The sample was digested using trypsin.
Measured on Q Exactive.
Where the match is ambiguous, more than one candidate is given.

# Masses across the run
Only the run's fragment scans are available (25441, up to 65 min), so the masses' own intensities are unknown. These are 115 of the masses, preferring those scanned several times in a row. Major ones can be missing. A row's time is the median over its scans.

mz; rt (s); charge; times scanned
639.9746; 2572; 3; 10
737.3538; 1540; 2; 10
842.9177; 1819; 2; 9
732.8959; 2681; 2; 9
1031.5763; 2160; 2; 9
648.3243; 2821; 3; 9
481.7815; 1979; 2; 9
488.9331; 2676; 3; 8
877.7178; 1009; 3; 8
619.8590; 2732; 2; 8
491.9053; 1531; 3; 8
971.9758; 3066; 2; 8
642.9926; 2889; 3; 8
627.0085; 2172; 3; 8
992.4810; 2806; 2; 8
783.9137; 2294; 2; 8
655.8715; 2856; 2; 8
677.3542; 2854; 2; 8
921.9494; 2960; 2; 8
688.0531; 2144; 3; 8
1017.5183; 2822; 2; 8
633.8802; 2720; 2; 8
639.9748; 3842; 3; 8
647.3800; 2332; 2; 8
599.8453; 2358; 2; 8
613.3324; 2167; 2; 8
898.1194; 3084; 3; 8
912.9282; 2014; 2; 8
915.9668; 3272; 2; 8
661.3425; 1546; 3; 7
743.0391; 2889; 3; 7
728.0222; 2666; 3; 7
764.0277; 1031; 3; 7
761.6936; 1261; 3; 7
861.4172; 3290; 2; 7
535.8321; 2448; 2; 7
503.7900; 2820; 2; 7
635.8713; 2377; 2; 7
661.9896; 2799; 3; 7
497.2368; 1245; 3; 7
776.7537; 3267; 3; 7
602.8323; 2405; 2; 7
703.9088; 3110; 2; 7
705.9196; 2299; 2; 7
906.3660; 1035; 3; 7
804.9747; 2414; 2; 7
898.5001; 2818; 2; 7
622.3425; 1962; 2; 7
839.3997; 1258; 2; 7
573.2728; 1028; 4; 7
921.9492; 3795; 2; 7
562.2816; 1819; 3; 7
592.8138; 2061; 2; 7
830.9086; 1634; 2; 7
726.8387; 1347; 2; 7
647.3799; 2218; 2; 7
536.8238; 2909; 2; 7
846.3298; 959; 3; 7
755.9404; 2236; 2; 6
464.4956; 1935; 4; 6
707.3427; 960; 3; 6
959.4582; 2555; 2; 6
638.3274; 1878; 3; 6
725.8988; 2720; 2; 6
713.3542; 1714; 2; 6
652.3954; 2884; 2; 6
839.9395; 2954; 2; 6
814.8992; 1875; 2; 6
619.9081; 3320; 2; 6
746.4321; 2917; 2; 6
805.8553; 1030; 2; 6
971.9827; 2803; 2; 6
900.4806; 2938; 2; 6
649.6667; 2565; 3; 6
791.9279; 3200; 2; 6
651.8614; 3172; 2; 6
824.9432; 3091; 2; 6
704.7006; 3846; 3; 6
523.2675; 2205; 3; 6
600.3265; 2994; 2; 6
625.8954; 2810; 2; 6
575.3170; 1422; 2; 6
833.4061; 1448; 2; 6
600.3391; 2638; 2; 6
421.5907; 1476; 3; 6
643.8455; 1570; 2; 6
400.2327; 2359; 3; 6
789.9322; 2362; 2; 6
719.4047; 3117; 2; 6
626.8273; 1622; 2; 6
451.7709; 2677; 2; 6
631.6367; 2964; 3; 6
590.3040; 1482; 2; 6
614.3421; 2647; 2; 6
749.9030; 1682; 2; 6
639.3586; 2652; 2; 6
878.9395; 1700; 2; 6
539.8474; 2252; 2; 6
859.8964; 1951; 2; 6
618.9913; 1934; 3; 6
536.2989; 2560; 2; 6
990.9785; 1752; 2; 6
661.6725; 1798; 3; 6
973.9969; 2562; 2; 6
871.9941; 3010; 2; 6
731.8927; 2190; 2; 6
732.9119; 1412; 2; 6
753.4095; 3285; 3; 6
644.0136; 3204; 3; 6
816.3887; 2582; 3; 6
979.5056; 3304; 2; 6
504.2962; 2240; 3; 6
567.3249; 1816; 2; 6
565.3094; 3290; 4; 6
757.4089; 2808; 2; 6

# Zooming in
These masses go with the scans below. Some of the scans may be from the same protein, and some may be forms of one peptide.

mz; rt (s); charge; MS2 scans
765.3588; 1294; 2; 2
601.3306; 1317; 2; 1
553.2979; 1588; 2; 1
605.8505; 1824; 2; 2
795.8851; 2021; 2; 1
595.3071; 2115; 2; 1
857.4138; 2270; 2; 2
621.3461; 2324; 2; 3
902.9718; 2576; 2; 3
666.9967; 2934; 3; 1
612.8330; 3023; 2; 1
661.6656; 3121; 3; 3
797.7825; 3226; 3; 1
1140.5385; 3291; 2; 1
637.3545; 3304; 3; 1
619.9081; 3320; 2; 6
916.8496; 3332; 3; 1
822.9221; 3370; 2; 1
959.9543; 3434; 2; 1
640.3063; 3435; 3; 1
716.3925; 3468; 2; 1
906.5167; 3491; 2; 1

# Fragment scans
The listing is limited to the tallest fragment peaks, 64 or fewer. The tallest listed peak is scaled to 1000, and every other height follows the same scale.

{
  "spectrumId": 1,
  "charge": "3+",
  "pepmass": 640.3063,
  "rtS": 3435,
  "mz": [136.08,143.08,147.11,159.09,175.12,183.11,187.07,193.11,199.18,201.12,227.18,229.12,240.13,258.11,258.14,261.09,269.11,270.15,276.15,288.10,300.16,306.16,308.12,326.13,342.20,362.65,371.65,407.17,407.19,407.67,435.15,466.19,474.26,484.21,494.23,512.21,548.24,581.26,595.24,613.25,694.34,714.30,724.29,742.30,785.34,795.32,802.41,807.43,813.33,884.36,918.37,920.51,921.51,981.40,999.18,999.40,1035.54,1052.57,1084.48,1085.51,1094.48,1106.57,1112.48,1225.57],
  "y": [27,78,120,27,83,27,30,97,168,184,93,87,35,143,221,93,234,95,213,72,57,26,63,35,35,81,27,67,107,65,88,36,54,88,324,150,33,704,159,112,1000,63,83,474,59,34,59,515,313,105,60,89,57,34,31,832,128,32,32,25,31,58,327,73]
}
Annotation: 147.11 is y1 | 276.15 is y2 | 581.26 is y5 | 694.34 is y6 | 807.43 is y7 | 920.51 is y8 | 1035.54 is y9 | 1106.57 is y10 | 269.11 is b2 | 326.13 is b3 | 512.21 is b4 | 613.25 is b5 | 742.30 is b6 | 371.65 is b6++ | 813.33 is b7 | 999.40 is b9 | 1112.48 is b10 | 1225.57 is b11 | 258.14 is y2-H2O | 308.12 is b3-H2O | 595.24 is b5-H2O | 724.29 is b6-H2O | 362.65 is b6-H2O++ | 795.32 is b7-H2O | 1094.48 is b10-H2O | 484.21 is a4 | 714.30 is a6 | 785.34 is a7 | 1084.48 is a10 | 143.08 is internal-AA | 187.07 is internal-AD | 199.18 is internal-LI-CO | 201.12 is internal-DL-CO | 227.18 is internal-LI | 229.12 is internal-DL | 258.11 is internal-AAD | 300.16 is internal-ADL | 342.20 is internal-DLI | 435.15 is internal-ASM[+15.9949]E | 159.09 is immonium W
Candidate sequences:
1) HMGWTEAADLIIASM[+15.9949]EK (high)

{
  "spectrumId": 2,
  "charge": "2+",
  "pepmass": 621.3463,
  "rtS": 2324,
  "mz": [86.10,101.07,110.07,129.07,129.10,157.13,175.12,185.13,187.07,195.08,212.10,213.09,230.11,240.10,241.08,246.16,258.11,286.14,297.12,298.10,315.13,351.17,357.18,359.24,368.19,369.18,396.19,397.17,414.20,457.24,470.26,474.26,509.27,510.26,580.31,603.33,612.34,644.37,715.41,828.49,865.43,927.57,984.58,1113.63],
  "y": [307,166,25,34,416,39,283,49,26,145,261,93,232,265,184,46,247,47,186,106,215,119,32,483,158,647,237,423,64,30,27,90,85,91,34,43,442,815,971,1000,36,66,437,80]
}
Annotation: 175.12 is y1 | 246.16 is y2 | 359.24 is y3 | 474.26 is y4 | 644.37 is y6 | 715.41 is y7 | 828.49 is y8 | 984.58 is y10 | 1113.63 is y11 | 258.11 is b2 | 315.13 is b3 | 414.20 is b4 | 457.24 is y4-NH3 | 240.10 is b2-H2O | 241.08 is b2-NH3 | 297.12 is b3-H2O | 298.10 is b3-NH3 | 396.19 is b4-H2O | 397.17 is b4-NH3 | 509.27 is b5-H2O | 510.26 is b5-NH3 | 580.31 is b6-H2O | 101.07 is a1 | 230.11 is a2 | 612.34 is prec-H2O++ | 129.07 is internal-AG | 157.13 is internal-LA-CO | 185.13 is internal-LA | 187.07 is internal-EG | 286.14 is internal-EGV | 357.18 is internal-AGLD | 86.10 is immonium L/I
Candidate sequences:
1) QEGVLAGLDLAR (high)

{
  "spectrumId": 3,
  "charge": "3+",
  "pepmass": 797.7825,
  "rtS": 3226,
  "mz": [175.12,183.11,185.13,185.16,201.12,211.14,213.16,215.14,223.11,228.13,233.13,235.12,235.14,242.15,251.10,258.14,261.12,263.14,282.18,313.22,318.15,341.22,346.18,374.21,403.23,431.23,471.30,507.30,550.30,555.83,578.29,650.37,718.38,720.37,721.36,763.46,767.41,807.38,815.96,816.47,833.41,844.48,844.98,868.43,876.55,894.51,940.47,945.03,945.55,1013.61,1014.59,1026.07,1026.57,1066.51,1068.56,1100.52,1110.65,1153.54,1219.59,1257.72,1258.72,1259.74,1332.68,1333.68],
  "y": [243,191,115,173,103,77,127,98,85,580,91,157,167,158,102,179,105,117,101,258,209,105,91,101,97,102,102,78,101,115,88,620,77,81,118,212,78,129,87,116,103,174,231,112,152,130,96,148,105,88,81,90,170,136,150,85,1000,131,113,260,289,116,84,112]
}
Annotation: 175.12 is y1 | 650.37 is y5 | 763.46 is y6 | 876.55 is y7 | 1013.61 is y8 | 507.30 is y8++ | 1110.65 is y9 | 555.83 is y9++ | 1257.72 is y10 | 815.96 is y13++ | 844.48 is y14++ | 1026.07 is y17++ | 228.13 is b3 | 341.22 is b4 | 313.22 is a4 | 242.15 is internal-GAI | 258.14 is internal-TVG | 318.15 is internal-GPY | 374.21 is internal-PYL | 431.23 is internal-GPYL | 816.47 is y13++ iso1 | 844.98 is y14++ iso1 | 1026.57 is y17++ iso1 | 1258.72 is y10 iso1
Candidate sequences:
1) VGAIYTVGPYLFPHLIPQLHR (high)

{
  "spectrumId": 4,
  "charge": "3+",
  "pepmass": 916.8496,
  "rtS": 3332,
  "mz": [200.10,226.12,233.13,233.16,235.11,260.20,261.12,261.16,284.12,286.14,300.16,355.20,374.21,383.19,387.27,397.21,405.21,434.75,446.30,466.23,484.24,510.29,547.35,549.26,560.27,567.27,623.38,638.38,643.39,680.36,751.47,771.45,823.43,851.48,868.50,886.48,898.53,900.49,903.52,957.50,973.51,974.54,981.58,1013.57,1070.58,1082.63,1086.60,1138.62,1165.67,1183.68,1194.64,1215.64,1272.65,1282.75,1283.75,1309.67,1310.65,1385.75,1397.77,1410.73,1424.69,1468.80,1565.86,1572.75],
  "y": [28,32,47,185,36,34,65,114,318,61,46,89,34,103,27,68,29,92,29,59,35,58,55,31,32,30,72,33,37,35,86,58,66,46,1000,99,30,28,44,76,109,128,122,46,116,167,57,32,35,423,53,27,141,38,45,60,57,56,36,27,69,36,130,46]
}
Annotation: -
Candidate sequences: unassigned

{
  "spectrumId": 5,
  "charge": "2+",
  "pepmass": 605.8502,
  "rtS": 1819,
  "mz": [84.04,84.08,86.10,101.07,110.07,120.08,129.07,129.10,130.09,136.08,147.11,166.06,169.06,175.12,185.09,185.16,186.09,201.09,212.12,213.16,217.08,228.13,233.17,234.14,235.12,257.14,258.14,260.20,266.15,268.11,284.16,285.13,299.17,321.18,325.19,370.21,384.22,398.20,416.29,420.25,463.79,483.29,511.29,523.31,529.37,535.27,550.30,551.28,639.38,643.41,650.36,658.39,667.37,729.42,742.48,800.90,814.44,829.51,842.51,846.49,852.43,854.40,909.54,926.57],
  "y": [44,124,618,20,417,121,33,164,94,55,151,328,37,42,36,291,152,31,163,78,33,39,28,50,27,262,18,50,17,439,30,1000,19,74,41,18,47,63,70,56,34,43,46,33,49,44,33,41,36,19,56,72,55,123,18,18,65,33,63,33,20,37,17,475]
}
Annotation: 147.11 is y1 | 260.20 is y2 | 416.29 is y4 | 529.37 is y5 | 643.41 is y6 | 742.48 is y7 | 829.51 is y8 | 926.57 is y9 | 463.79 is y9++ | 285.13 is b2 | 398.20 is b7++ | 852.43 is b8 | 129.10 is y1-H2O | 130.09 is y1-NH3 | 909.54 is y9-NH3 | 523.31 is y10-H2O++ | 257.14 is a2 | 185.09 is internal-PS | 185.16 is internal-VL-CO | 213.16 is internal-VL | 228.13 is internal-NL | 235.12 is internal-HP | 266.15 is internal-PSV-H2O | 284.16 is internal-PSV | 384.22 is internal-VNLG | 511.29 is internal-PSVNL | 84.08 is immonium K-NH3 | 86.10 is immonium L/I | 110.07 is immonium H | 120.08 is immonium F
Candidate sequences:
1) FHPSVNLGVLK (high)

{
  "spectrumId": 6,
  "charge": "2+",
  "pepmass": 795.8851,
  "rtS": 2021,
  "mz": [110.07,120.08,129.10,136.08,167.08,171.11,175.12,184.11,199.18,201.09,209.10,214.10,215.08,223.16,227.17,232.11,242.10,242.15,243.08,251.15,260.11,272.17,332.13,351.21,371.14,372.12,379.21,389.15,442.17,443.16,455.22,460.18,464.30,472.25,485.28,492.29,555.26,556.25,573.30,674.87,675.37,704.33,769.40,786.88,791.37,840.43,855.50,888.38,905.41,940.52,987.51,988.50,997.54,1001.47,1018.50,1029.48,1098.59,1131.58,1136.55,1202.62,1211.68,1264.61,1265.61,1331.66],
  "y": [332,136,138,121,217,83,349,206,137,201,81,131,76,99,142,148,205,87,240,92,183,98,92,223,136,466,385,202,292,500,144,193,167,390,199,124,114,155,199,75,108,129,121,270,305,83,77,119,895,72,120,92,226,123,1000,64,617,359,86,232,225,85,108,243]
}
Annotation: 175.12 is y1 | 472.25 is y4 | 573.30 is y5 | 704.33 is y6 | 791.37 is y7 | 905.41 is y8 | 1018.50 is y9 | 1131.58 is y10 | 1202.62 is y11 | 1331.66 is y12 | 260.11 is b2 | 389.15 is b3 | 460.18 is b4 | 455.22 is y4-NH3 | 888.38 is y8-NH3 | 1001.47 is y9-NH3 | 242.10 is b2-H2O | 243.08 is b2-NH3 | 371.14 is b3-H2O | 372.12 is b3-NH3 | 442.17 is b4-H2O | 443.16 is b4-NH3 | 555.26 is b5-H2O | 556.25 is b5-NH3 | 232.11 is a2 | 786.88 is prec-H2O++ | 199.18 is internal-II-CO | 201.09 is internal-EA | 227.17 is internal-II | 332.13 is internal-MEA
Candidate sequences:
1) QMEAIINSMTPAER (high)

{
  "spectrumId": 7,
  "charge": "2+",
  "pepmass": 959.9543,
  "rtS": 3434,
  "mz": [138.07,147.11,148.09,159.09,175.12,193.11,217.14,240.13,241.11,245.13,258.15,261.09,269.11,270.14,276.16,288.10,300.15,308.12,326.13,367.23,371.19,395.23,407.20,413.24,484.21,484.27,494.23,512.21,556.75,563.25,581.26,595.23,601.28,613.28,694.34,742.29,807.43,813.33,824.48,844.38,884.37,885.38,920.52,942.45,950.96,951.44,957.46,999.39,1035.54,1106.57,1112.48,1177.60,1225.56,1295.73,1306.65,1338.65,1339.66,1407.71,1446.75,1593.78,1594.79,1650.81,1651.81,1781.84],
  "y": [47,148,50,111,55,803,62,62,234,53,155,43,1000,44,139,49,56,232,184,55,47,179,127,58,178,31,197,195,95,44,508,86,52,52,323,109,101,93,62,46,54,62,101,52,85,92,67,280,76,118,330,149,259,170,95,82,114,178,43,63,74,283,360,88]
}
Same neutral mass as scan 1, at another charge and at about the same time. Shared peaks include scan 1's y1, y2, y5, y6, y7, y8, y9 and y10.
Annotation: 147.11 is y1 | 276.16 is y2 | 581.26 is y5 | 694.34 is y6 | 807.43 is y7 | 920.52 is y8 | 1035.54 is y9 | 1106.57 is y10 | 1177.60 is y11 | 1306.65 is y12 | 1407.71 is y13 | 1593.78 is y14 | 1650.81 is y15 | 1781.84 is y16 | 269.11 is b2 | 326.13 is b3 | 512.21 is b4 | 742.29 is b6 | 813.33 is b7 | 884.37 is b8 | 999.39 is b9 | 1112.48 is b10 | 556.75 is b10++ | 1225.56 is b11 | 613.28 is b11++ | 1338.65 is b12 | 258.15 is y2-H2O | 563.25 is y5-H2O | 308.12 is b3-H2O | 241.11 is a2 | 484.21 is a4 | 950.96 is prec-H2O++ | 951.44 is prec-NH3++ | 300.15 is internal-ADL | 371.19 is internal-AADL | 413.24 is internal-ADLI | 159.09 is immonium W | 1339.66 is b12 iso1 | 1594.79 is y14 iso1 | 1651.81 is y15 iso1
Candidate sequences:
1) HMGWTEAADLIIASM[+15.9949]EK (high)

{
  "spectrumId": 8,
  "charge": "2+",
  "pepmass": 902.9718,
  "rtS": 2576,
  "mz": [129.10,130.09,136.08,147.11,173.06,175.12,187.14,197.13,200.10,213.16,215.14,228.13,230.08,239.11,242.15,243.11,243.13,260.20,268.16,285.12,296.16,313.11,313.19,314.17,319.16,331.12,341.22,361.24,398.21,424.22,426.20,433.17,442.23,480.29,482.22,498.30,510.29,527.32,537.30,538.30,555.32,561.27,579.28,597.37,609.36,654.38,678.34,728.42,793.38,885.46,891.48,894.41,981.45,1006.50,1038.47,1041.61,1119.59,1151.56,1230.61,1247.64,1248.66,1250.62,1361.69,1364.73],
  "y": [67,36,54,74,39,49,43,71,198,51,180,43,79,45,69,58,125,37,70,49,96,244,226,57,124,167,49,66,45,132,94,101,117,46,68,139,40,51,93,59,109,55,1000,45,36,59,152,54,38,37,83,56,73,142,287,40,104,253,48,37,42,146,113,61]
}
Annotation: 147.11 is y1 | 319.16 is y3 | 482.22 is y4 | 579.28 is y5 | 678.34 is y6 | 793.38 is y7 | 894.41 is y8 | 981.45 is y9 | 1038.47 is y10 | 1151.56 is y11 | 1250.62 is y12 | 243.13 is b2 | 314.17 is b3 | 442.23 is b4 | 555.32 is b5 | 654.38 is b6 | 129.10 is y1-H2O | 130.09 is y1-NH3 | 561.27 is y5-H2O | 296.16 is b3-H2O | 424.22 is b4-H2O | 537.30 is b5-H2O | 215.14 is a2 | 173.06 is internal-GD | 197.13 is internal-VP | 200.10 is internal-AQ | 213.16 is internal-LV | 242.15 is internal-QL | 313.19 is internal-LAQ | 341.22 is internal-QLV | 433.17 is internal-PYGD | 136.08 is immonium Y
Candidate sequences:
1) ELAQLVLGSTDVPYGDK (high)

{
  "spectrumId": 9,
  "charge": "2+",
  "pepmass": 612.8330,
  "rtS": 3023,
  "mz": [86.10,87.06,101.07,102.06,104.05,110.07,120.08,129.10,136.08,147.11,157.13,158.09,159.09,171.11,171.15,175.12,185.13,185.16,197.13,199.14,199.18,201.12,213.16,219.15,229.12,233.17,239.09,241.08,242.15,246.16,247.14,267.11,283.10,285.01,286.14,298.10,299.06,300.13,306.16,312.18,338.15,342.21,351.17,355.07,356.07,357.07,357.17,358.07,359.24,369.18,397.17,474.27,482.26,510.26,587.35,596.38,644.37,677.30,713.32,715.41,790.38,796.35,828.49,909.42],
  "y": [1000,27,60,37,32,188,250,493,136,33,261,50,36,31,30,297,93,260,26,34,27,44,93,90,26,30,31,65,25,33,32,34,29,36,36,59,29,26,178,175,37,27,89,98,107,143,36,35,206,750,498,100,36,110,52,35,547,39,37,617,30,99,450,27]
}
Against scan 2, this peptide measures about 17.03 Da lighter. The peaks in common include that scan's y1, y2, y3, y4, y6, y7 and y8. Moved by the same mass: that scan's b2 to 241.08, b3 to 298.10, b4 to 397.17.
Annotation: 175.12 is y1 | 246.16 is y2 | 359.24 is y3 | 474.27 is y4 | 587.35 is y5 | 644.37 is y6 | 715.41 is y7 | 828.49 is y8 | 241.08 is b2 | 298.10 is b3 | 397.17 is b4 | 510.26 is b5 | 158.09 is y1-NH3 | 342.21 is y3-NH3 | 369.18 is a4 | 482.26 is a5 | 157.13 is internal-LA-CO | 171.11 is internal-GL | 185.13 is internal-LA | 185.16 is internal-VL-CO | 201.12 is internal-LD-CO | 213.16 is internal-VL | 229.12 is internal-LD | 242.15 is internal-LAG | 286.14 is internal-EGV | 357.17 is internal-AGLD | 86.10 is immonium L/I | 101.07 is immonium Q | 102.06 is immonium E
Candidate sequences:
1) [-17.0265]-QEGVLAGLDLAR (high)

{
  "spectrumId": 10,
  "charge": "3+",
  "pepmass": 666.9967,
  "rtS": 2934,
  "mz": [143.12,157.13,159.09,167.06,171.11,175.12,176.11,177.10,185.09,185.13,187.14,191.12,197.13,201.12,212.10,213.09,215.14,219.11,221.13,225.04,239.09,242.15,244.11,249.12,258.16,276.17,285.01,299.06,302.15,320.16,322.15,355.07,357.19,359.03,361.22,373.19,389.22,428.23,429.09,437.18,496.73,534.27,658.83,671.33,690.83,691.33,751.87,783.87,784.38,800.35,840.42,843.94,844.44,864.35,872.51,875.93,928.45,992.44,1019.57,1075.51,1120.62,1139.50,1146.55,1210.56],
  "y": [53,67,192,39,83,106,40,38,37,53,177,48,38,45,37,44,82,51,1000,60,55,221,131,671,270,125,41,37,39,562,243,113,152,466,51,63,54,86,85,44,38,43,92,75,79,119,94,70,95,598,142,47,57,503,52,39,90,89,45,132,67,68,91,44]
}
Annotation: 175.12 is y1 | 322.15 is y2 | 437.18 is y3 | 864.35 is y7 | 992.44 is y8 | 496.73 is y8++ | 1210.56 is y10 | 690.83 is y12++ | 783.87 is y13++ | 840.42 is y14++ | 875.93 is y15++ | 249.12 is b2 | 320.16 is b3 | 258.16 is y2-CH4SO | 373.19 is y3-CH4SO | 800.35 is y7-CH4SO | 928.45 is y8-CH4SO | 1075.51 is y9-CH4SO | 1146.55 is y10-CH4SO | 658.83 is y12-CH4SO++ | 751.87 is y13-CH4SO++ | 843.94 is y15-CH4SO++ | 302.15 is b3-H2O | 221.13 is a2 | 143.12 is internal-GL-CO | 157.13 is internal-AL-CO | 171.11 is internal-GL | 185.13 is internal-AL | 191.12 is internal-FA-CO | 212.10 is internal-PN | 219.11 is internal-FA | 242.15 is internal-GLA | 244.11 is internal-WG | 276.17 is internal-FK | 357.19 is internal-LWG | 389.22 is internal-GLAF | 428.23 is internal-ALWG | 159.09 is immonium W | 691.33 is y12++ iso1 | 784.38 is y13++ iso1 | 844.44 is y15-CH4SO++ iso1
Candidate sequences:
1) TFALWGLAFKPNTDDM[+15.9949]R (high)

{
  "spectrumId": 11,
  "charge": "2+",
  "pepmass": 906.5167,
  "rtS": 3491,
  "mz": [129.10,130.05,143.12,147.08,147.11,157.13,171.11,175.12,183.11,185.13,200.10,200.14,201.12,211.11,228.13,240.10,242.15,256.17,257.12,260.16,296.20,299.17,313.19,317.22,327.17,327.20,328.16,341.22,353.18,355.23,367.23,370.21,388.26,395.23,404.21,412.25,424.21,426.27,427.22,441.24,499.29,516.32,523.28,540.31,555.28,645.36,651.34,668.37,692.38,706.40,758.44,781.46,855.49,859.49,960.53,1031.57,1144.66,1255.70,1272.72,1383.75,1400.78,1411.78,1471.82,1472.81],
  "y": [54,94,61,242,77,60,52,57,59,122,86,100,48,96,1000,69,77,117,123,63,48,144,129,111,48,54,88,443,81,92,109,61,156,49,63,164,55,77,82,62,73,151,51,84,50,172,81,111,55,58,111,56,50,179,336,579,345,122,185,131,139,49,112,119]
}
Annotation: 147.11 is y1 | 317.22 is y3 | 388.26 is y4 | 516.32 is y5 | 645.36 is y6 | 758.44 is y7 | 859.49 is y8 | 960.53 is y9 | 1031.57 is y10 | 1144.66 is y11 | 1272.72 is y12 | 1400.78 is y13 | 1471.82 is y14 | 228.13 is b2 | 341.22 is b3 | 412.25 is b4 | 540.31 is b5 | 668.37 is b6 | 781.46 is b7 | 129.10 is y1-H2O | 1255.70 is y12-NH3 | 1383.75 is y13-NH3 | 692.38 is y13-NH3++ | 211.11 is b2-NH3 | 395.23 is b4-NH3 | 523.28 is b5-NH3 | 651.34 is b6-NH3 | 200.14 is a2 | 143.12 is internal-GI-CO | 157.13 is internal-LA-CO | 171.11 is internal-GI | 185.13 is internal-LA | 200.10 is internal-AQ | 242.15 is internal-QL | 257.12 is internal-QQ | 299.17 is internal-NLA | 313.19 is internal-LAQ | 328.16 is internal-AQQ | 370.21 is internal-QQL | 441.24 is internal-LAQQ | 1472.81 is y14 iso1
Candidate sequences:
1) INLAQQLATTLEQAGIK (high)

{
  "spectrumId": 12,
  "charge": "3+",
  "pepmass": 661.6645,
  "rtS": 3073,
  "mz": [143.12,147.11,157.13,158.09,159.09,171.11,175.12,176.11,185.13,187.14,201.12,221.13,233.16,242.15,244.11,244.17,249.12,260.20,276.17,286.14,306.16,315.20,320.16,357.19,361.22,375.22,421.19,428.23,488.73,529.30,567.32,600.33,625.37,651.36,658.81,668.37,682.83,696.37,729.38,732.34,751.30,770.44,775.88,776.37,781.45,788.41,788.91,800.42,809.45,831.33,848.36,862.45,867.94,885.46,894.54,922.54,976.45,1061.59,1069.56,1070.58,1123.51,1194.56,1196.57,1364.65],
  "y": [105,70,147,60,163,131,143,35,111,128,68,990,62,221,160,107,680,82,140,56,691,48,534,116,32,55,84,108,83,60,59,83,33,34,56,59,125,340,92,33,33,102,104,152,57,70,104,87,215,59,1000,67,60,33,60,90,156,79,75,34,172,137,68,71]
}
Compared with scan 10, the neutral mass is about 16.00 Da lighter. Recurring here: that scan's b2, b3 and y1. Moved by the same mass, divided by the ion's charge: that scan's y2 to 306.16, y3 to 421.19, y7 to 848.36, y8 to 976.45, y8++ to 488.73.
Annotation: 175.12 is y1 | 306.16 is y2 | 421.19 is y3 | 751.30 is y6 | 848.36 is y7 | 976.45 is y8 | 488.73 is y8++ | 1123.51 is y9 | 1194.56 is y10 | 1364.65 is y12 | 682.83 is y12++ | 775.88 is y13++ | 867.94 is y15++ | 249.12 is b2 | 320.16 is b3 | 158.09 is y1-NH3 | 831.33 is y7-NH3 | 221.13 is a2 | 143.12 is internal-GL-CO | 157.13 is internal-AL-CO | 171.11 is internal-GL | 185.13 is internal-AL | 242.15 is internal-GLA | 244.11 is internal-WG | 276.17 is internal-FK | 357.19 is internal-LWG | 428.23 is internal-ALWG | 159.09 is immonium W
Candidate sequences:
1) TFALWGLAFKPNTDDMR (high)

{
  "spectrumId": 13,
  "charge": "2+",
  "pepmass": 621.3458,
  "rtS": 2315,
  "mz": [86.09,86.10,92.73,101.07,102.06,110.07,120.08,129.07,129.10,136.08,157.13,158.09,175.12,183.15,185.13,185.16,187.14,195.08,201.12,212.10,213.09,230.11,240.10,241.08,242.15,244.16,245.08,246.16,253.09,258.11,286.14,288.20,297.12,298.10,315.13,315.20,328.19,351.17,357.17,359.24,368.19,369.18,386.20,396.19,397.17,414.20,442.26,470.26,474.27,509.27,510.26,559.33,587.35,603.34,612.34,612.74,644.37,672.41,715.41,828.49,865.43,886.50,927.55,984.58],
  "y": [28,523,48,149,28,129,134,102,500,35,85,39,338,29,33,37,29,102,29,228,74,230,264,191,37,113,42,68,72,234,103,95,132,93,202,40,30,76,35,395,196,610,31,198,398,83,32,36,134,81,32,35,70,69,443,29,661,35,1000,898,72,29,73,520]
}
Same precursor as scan 2 and at about the same time. Recurring here: scan 2's y1, y2, y3, y4, y6, y7, y8 and y10.
Annotation: 175.12 is y1 | 246.16 is y2 | 359.24 is y3 | 474.27 is y4 | 587.35 is y5 | 644.37 is y6 | 715.41 is y7 | 828.49 is y8 | 927.55 is y9 | 984.58 is y10 | 258.11 is b2 | 315.13 is b3 | 414.20 is b4 | 158.09 is y1-NH3 | 240.10 is b2-H2O | 241.08 is b2-NH3 | 297.12 is b3-H2O | 298.10 is b3-NH3 | 396.19 is b4-H2O | 397.17 is b4-NH3 | 509.27 is b5-H2O | 510.26 is b5-NH3 | 865.43 is b9-H2O | 101.07 is a1 | 230.11 is a2 | 386.20 is a4 | 612.34 is prec-H2O++ | 129.07 is internal-AG | 157.13 is internal-LA-CO | 185.13 is internal-LA | 242.15 is internal-LAG | 286.14 is internal-EGV | 357.17 is internal-AGLD | 86.10 is immonium L/I | 102.06 is immonium E
Candidate sequences:
1) QEGVLAGLDLAR (high)

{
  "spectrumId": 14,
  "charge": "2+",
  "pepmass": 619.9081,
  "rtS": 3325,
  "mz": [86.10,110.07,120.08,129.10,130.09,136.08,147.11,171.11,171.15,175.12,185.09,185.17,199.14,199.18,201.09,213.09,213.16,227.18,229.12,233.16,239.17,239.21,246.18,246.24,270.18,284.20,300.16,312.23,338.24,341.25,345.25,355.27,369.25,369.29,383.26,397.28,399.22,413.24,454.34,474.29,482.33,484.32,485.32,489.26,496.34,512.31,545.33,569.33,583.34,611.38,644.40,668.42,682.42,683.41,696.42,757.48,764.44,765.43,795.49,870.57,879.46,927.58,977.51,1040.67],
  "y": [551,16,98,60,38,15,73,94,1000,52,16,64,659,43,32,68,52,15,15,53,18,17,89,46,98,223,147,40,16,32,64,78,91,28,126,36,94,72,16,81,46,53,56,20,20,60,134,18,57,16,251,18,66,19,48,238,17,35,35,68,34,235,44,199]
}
Annotation: 147.11 is y1 | 246.18 is y2 | 345.25 is y3 | 474.29 is y4 | 545.33 is y5 | 644.40 is y6 | 757.48 is y7 | 870.57 is y8 | 927.58 is y9 | 1040.67 is y10 | 199.14 is b2 | 312.23 is b3 | 369.25 is b4 | 482.33 is b5 | 129.10 is y1-H2O | 130.09 is y1-NH3 | 171.15 is a2 | 341.25 is a4 | 171.11 is internal-LG | 185.17 is internal-VL-CO | 199.18 is internal-LI-CO | 201.09 is internal-AE | 213.16 is internal-VL | 227.18 is internal-LI | 229.12 is internal-EV | 270.18 is internal-VLG | 284.20 is internal-LGL | 300.16 is internal-VAE | 383.26 is internal-VLGL | 397.28 is internal-LGLI | 399.22 is internal-VAEV | 413.24 is internal-IVAE | 86.10 is immonium L/I
Candidate sequences:
1) VVLGLIVAEVVK (high)

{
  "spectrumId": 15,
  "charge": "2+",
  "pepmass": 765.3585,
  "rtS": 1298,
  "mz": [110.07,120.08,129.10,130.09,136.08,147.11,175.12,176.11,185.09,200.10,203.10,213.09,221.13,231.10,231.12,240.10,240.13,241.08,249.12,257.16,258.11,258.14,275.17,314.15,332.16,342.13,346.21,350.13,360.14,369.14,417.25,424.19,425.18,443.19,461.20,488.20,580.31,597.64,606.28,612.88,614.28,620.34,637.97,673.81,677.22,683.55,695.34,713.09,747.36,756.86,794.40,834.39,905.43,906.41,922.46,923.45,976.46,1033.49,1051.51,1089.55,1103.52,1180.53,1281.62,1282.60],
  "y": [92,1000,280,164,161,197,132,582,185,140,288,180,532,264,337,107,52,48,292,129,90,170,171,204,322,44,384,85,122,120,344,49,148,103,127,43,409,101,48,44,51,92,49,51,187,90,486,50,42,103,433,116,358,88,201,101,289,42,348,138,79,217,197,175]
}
Annotation: 147.11 is y1 | 275.17 is y2 | 346.21 is y3 | 417.25 is y4 | 580.31 is y5 | 695.34 is y6 | 794.40 is y7 | 922.46 is y8 | 1051.51 is y9 | 1180.53 is y10 | 249.12 is b2 | 129.10 is y1-H2O | 130.09 is y1-NH3 | 257.16 is y2-H2O | 258.14 is y2-NH3 | 905.43 is y8-NH3 | 1033.49 is y9-H2O | 332.16 is b3-H2O | 461.20 is b4-H2O | 221.13 is a2 | 185.09 is internal-TT-H2O | 200.10 is internal-AQ | 203.10 is internal-TT | 213.09 is internal-TE-H2O | 231.10 is internal-TE | 240.10 is internal-EQ-H2O | 258.11 is internal-EQ | 342.13 is internal-TEE-H2O | 350.13 is internal-DYA | 360.14 is internal-TEE | 488.20 is internal-TEEQ | 120.08 is immonium F | 136.08 is immonium Y
Candidate sequences:
1) FTTEEQVDYAAQK (high)

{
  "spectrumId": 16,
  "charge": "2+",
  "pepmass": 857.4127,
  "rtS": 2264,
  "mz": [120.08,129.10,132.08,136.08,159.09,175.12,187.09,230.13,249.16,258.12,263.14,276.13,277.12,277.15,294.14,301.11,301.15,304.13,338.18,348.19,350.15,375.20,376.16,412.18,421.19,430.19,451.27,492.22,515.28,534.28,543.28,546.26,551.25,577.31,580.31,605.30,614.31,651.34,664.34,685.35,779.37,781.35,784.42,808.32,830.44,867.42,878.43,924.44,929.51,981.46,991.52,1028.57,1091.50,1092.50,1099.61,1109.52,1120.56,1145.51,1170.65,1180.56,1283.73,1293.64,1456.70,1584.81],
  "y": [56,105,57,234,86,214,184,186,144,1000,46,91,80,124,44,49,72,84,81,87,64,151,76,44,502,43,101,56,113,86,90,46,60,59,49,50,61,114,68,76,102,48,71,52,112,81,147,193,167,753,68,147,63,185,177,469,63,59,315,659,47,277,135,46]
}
Annotation: 175.12 is y1 | 338.18 is y2 | 451.27 is y3 | 580.31 is y4 | 651.34 is y5 | 867.42 is y7 | 924.44 is y8 | 981.46 is y9 | 1109.52 is y10 | 1180.56 is y11 | 1293.64 is y12 | 1456.70 is y13 | 258.12 is b2 | 421.19 is b3 | 534.28 is b4 | 605.30 is b5 | 1091.50 is y10-H2O | 1092.50 is y10-NH3 | 546.26 is y10-H2O++ | 230.13 is a2 | 577.31 is a5 | 249.16 is internal-YL-CO | 277.15 is internal-YL | 348.19 is internal-YLA | 350.15 is internal-WY | 136.08 is immonium Y | 159.09 is immonium W
Candidate sequences:
1) AWYLAQGGSEAELYR (high)

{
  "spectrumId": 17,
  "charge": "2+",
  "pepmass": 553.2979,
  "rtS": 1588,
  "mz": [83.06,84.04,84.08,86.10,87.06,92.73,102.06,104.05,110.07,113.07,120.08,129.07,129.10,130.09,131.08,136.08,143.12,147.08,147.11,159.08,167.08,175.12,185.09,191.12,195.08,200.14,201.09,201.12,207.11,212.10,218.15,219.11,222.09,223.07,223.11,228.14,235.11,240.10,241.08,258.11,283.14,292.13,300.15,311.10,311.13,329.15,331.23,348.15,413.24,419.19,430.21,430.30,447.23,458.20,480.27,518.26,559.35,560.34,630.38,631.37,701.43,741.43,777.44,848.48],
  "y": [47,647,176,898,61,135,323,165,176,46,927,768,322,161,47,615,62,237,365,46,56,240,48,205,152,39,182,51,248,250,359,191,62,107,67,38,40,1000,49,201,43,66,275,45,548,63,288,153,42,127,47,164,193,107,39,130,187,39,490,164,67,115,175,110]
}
Annotation: 147.11 is y1 | 218.15 is y2 | 331.23 is y3 | 848.48 is y7 | 258.11 is b2 | 129.10 is y1-H2O | 130.09 is y1-NH3 | 200.14 is y2-H2O | 201.12 is y2-NH3 | 240.10 is b2-H2O | 241.08 is b2-NH3 | 518.26 is internal-IEQF | 84.04 is immonium E-H2O | 84.08 is immonium K-NH3 | 86.10 is immonium L/I | 102.06 is immonium E | 120.08 is immonium F
Candidate sequences:
1) QEIEQFLAK (fairly high)

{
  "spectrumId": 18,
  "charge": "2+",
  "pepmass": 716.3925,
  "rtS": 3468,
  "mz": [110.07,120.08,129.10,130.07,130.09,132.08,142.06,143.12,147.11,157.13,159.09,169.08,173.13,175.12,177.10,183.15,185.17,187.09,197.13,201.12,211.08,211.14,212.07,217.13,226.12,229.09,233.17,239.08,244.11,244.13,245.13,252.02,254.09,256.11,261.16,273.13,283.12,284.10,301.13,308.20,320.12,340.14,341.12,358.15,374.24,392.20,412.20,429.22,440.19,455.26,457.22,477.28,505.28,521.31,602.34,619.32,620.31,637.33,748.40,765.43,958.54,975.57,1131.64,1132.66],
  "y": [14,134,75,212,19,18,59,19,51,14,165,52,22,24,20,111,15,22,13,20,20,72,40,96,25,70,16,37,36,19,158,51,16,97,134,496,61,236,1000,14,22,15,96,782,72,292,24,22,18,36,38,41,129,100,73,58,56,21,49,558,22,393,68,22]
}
Annotation: 147.11 is y1 | 261.16 is y2 | 374.24 is y3 | 521.31 is y4 | 765.43 is y6 | 975.57 is y8 | 301.13 is b2 | 358.15 is b3 | 457.22 is b4 | 129.10 is y1-H2O | 130.09 is y1-NH3 | 244.13 is y2-NH3 | 748.40 is y6-NH3 | 958.54 is y8-NH3 | 283.12 is b2-H2O | 284.10 is b2-NH3 | 340.14 is b3-H2O | 341.12 is b3-NH3 | 440.19 is b4-NH3 | 273.13 is a2 | 429.22 is a4 | 183.15 is internal-PI-CO | 197.13 is internal-VP | 211.14 is internal-PI | 217.13 is internal-PF-CO | 244.11 is internal-WG | 245.13 is internal-PF | 392.20 is internal-PFF | 455.26 is internal-PIPF | 505.28 is internal-IPFF | 602.34 is internal-PIPFF | 619.32 is internal-PFFLN | 120.08 is immonium F | 159.09 is immonium W
Candidate sequences:
1) NWGVPIPFFLNK (high)

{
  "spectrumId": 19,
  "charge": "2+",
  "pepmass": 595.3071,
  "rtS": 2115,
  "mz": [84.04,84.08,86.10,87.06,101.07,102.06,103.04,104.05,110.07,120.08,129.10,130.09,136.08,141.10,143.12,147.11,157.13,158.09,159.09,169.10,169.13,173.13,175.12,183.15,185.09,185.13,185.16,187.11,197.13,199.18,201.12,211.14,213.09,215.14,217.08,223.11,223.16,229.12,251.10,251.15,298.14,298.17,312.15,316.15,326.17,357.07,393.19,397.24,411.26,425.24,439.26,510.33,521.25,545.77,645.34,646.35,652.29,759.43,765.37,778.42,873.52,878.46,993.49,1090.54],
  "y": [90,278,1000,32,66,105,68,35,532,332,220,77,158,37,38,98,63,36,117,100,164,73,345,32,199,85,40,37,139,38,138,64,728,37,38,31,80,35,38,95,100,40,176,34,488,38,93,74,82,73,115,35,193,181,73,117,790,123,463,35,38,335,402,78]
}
Annotation: 175.12 is y1 | 393.19 is y3 | 521.25 is y4 | 652.29 is y5 | 765.37 is y6 | 878.46 is y7 | 993.49 is y8 | 1090.54 is y9 | 545.77 is y9++ | 197.13 is b2 | 312.15 is b3 | 425.24 is b4 | 158.09 is y1-NH3 | 169.13 is a2 | 397.24 is a4 | 185.09 is internal-PD-CO | 201.12 is internal-DL-CO | 213.09 is internal-PD | 229.12 is internal-DL | 326.17 is internal-PDL | 439.26 is internal-PDLI | 84.04 is immonium Q-NH3 | 86.10 is immonium L/I | 101.07 is immonium Q | 104.05 is immonium M
Candidate sequences:
1) VPDLIMQSMR (high)

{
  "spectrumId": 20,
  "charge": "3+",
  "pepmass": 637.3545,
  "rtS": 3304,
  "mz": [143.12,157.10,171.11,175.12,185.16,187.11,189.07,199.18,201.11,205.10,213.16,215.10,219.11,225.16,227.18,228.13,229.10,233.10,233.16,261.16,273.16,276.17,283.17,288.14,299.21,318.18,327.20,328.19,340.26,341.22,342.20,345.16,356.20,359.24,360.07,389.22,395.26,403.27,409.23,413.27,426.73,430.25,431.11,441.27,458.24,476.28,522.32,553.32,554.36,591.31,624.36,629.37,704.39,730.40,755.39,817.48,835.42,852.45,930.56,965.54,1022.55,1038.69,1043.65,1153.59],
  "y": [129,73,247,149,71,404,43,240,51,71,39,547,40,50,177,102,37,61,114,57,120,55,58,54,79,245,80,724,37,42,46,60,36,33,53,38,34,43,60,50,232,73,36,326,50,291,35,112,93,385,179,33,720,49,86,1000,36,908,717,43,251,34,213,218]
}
Annotation: 175.12 is y1 | 359.24 is y3 | 553.32 is y5 | 624.36 is y6 | 755.39 is y7 | 852.45 is y8 | 426.73 is y8++ | 965.54 is y9 | 1022.55 is y10 | 1153.59 is y11 | 171.11 is b2 | 318.18 is b3 | 835.42 is y8-NH3 | 143.12 is a2 | 228.13 is internal-GLG | 288.14 is internal-GVM | 327.20 is internal-GLGV | 341.22 is internal-LGLG | 345.16 is internal-GVMG | 389.22 is internal-AFLG
Candidate sequences:
1) VAFLGLGVMGLPMAGHLAR (high)

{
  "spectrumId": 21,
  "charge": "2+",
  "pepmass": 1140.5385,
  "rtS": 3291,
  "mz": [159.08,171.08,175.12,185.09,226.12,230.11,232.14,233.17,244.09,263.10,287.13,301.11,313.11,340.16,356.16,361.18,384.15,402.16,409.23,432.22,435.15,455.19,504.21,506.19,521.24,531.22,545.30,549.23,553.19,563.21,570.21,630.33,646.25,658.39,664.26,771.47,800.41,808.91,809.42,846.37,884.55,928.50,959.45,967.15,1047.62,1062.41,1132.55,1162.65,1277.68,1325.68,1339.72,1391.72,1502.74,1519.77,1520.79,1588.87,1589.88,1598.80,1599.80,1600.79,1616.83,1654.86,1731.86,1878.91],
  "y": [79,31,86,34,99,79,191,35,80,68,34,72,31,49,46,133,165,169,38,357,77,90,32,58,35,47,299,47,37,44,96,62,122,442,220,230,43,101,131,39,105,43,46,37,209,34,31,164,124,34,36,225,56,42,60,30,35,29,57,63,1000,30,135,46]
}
Annotation: 175.12 is y1 | 232.14 is y2 | 361.18 is y3 | 432.22 is y4 | 545.30 is y5 | 658.39 is y6 | 771.47 is y7 | 884.55 is y8 | 1047.62 is y9 | 1162.65 is y10 | 1277.68 is y11 | 1391.72 is y12 | 1519.77 is y13 | 159.08 is b2 | 630.33 is y11-H2O++ | 1502.74 is y13-NH3 | 263.10 is internal-DF | 435.15 is internal-GDFD
Candidate sequences:
1) TGPGDFDAQNDDYLILLAEGR (high)

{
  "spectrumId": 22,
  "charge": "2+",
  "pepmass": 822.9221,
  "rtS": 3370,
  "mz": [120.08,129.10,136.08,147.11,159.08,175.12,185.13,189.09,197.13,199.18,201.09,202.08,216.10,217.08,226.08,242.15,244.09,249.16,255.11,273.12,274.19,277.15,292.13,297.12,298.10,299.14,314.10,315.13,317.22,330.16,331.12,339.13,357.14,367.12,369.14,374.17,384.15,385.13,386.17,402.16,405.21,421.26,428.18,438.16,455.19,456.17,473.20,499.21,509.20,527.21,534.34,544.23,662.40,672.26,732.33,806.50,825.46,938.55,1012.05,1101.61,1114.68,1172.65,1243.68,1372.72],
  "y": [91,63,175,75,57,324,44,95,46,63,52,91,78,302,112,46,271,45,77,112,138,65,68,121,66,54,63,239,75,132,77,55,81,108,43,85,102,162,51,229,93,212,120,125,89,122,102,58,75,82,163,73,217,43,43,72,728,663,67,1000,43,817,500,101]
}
Annotation: 175.12 is y1 | 274.19 is y2 | 421.26 is y3 | 534.34 is y4 | 662.40 is y5 | 825.46 is y6 | 938.55 is y7 | 1101.61 is y8 | 1172.65 is y9 | 1243.68 is y10 | 1372.72 is y11 | 159.08 is b2 | 273.12 is b3 | 402.16 is b4 | 473.20 is b5 | 544.23 is b6 | 255.11 is b3-H2O | 384.15 is b4-H2O | 385.13 is b4-NH3 | 455.19 is b5-H2O | 456.17 is b5-NH3 | 527.21 is b6-NH3 | 374.17 is a4 | 201.09 is internal-EA | 202.08 is internal-SN | 216.10 is internal-NE-CO | 226.08 is internal-NE-H2O | 242.15 is internal-QL | 244.09 is internal-NE | 249.16 is internal-YL-CO | 277.15 is internal-YL | 292.13 is internal-YQ | 297.12 is internal-NEA-H2O | 315.13 is internal-NEA | 331.12 is internal-SNE | 386.17 is internal-NEAA | 405.21 is internal-LYQ | 120.08 is immonium F | 136.08 is immonium Y
Candidate sequences:
1) ASNEAAYLYQLFVR (high)

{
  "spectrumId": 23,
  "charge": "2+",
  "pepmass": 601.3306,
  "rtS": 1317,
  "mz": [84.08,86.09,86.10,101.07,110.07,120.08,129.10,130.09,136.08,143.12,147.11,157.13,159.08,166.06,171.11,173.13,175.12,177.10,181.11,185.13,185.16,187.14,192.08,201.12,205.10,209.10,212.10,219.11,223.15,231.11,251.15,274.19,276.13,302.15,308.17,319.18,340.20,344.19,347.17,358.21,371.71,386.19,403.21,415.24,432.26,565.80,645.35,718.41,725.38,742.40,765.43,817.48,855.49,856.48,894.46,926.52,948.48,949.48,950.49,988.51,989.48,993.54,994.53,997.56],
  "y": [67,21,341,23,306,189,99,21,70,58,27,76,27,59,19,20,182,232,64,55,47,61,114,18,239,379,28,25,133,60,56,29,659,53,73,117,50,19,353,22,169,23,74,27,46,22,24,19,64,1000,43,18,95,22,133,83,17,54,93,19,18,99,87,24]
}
Annotation: 175.12 is y1 | 403.21 is y3 | 645.35 is y5 | 742.40 is y6 | 371.71 is y6++ | 855.49 is y7 | 926.52 is y8 | 997.56 is y9 | 205.10 is b2 | 276.13 is b3 | 347.17 is b4 | 386.19 is y3-NH3 | 725.38 is y6-NH3 | 177.10 is a2 | 319.18 is a4 | 157.13 is internal-AI-CO | 185.13 is internal-AI | 212.10 is internal-PN | 219.11 is internal-FA | 340.20 is internal-PNK | 84.08 is immonium K-NH3 | 86.10 is immonium L/I | 120.08 is immonium F
Candidate sequences:
1) GFAAIPNKPMR (high)

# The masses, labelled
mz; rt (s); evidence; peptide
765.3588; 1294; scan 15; FTTEEQVDYAAQK
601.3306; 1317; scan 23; GFAAIPNKPMR
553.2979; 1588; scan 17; QEIEQFLAK
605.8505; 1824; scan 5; FHPSVNLGVLK
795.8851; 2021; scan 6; QMEAIINSMTPAER
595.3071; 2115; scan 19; VPDLIMQSMR
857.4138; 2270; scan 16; AWYLAQGGSEAELYR
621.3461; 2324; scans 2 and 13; QEGVLAGLDLAR
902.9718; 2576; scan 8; ELAQLVLGSTDVPYGDK
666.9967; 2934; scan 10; TFALWGLAFKPNTDDM[+15.9949]R
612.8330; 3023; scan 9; [-17.0265]-QEGVLAGLDLAR
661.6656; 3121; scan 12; TFALWGLAFKPNTDDMR
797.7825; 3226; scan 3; VGAIYTVGPYLFPHLIPQLHR
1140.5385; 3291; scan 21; TGPGDFDAQNDDYLILLAEGR
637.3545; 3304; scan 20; VAFLGLGVMGLPMAGHLAR
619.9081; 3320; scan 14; VVLGLIVAEVVK
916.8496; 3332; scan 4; unknown
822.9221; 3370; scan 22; ASNEAAYLYQLFVR
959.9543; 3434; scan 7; HMGWTEAADLIIASM[+15.9949]EK
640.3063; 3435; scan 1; HMGWTEAADLIIASM[+15.9949]EK
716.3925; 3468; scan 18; NWGVPIPFFLNK
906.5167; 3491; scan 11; INLAQQLATTLEQAGIK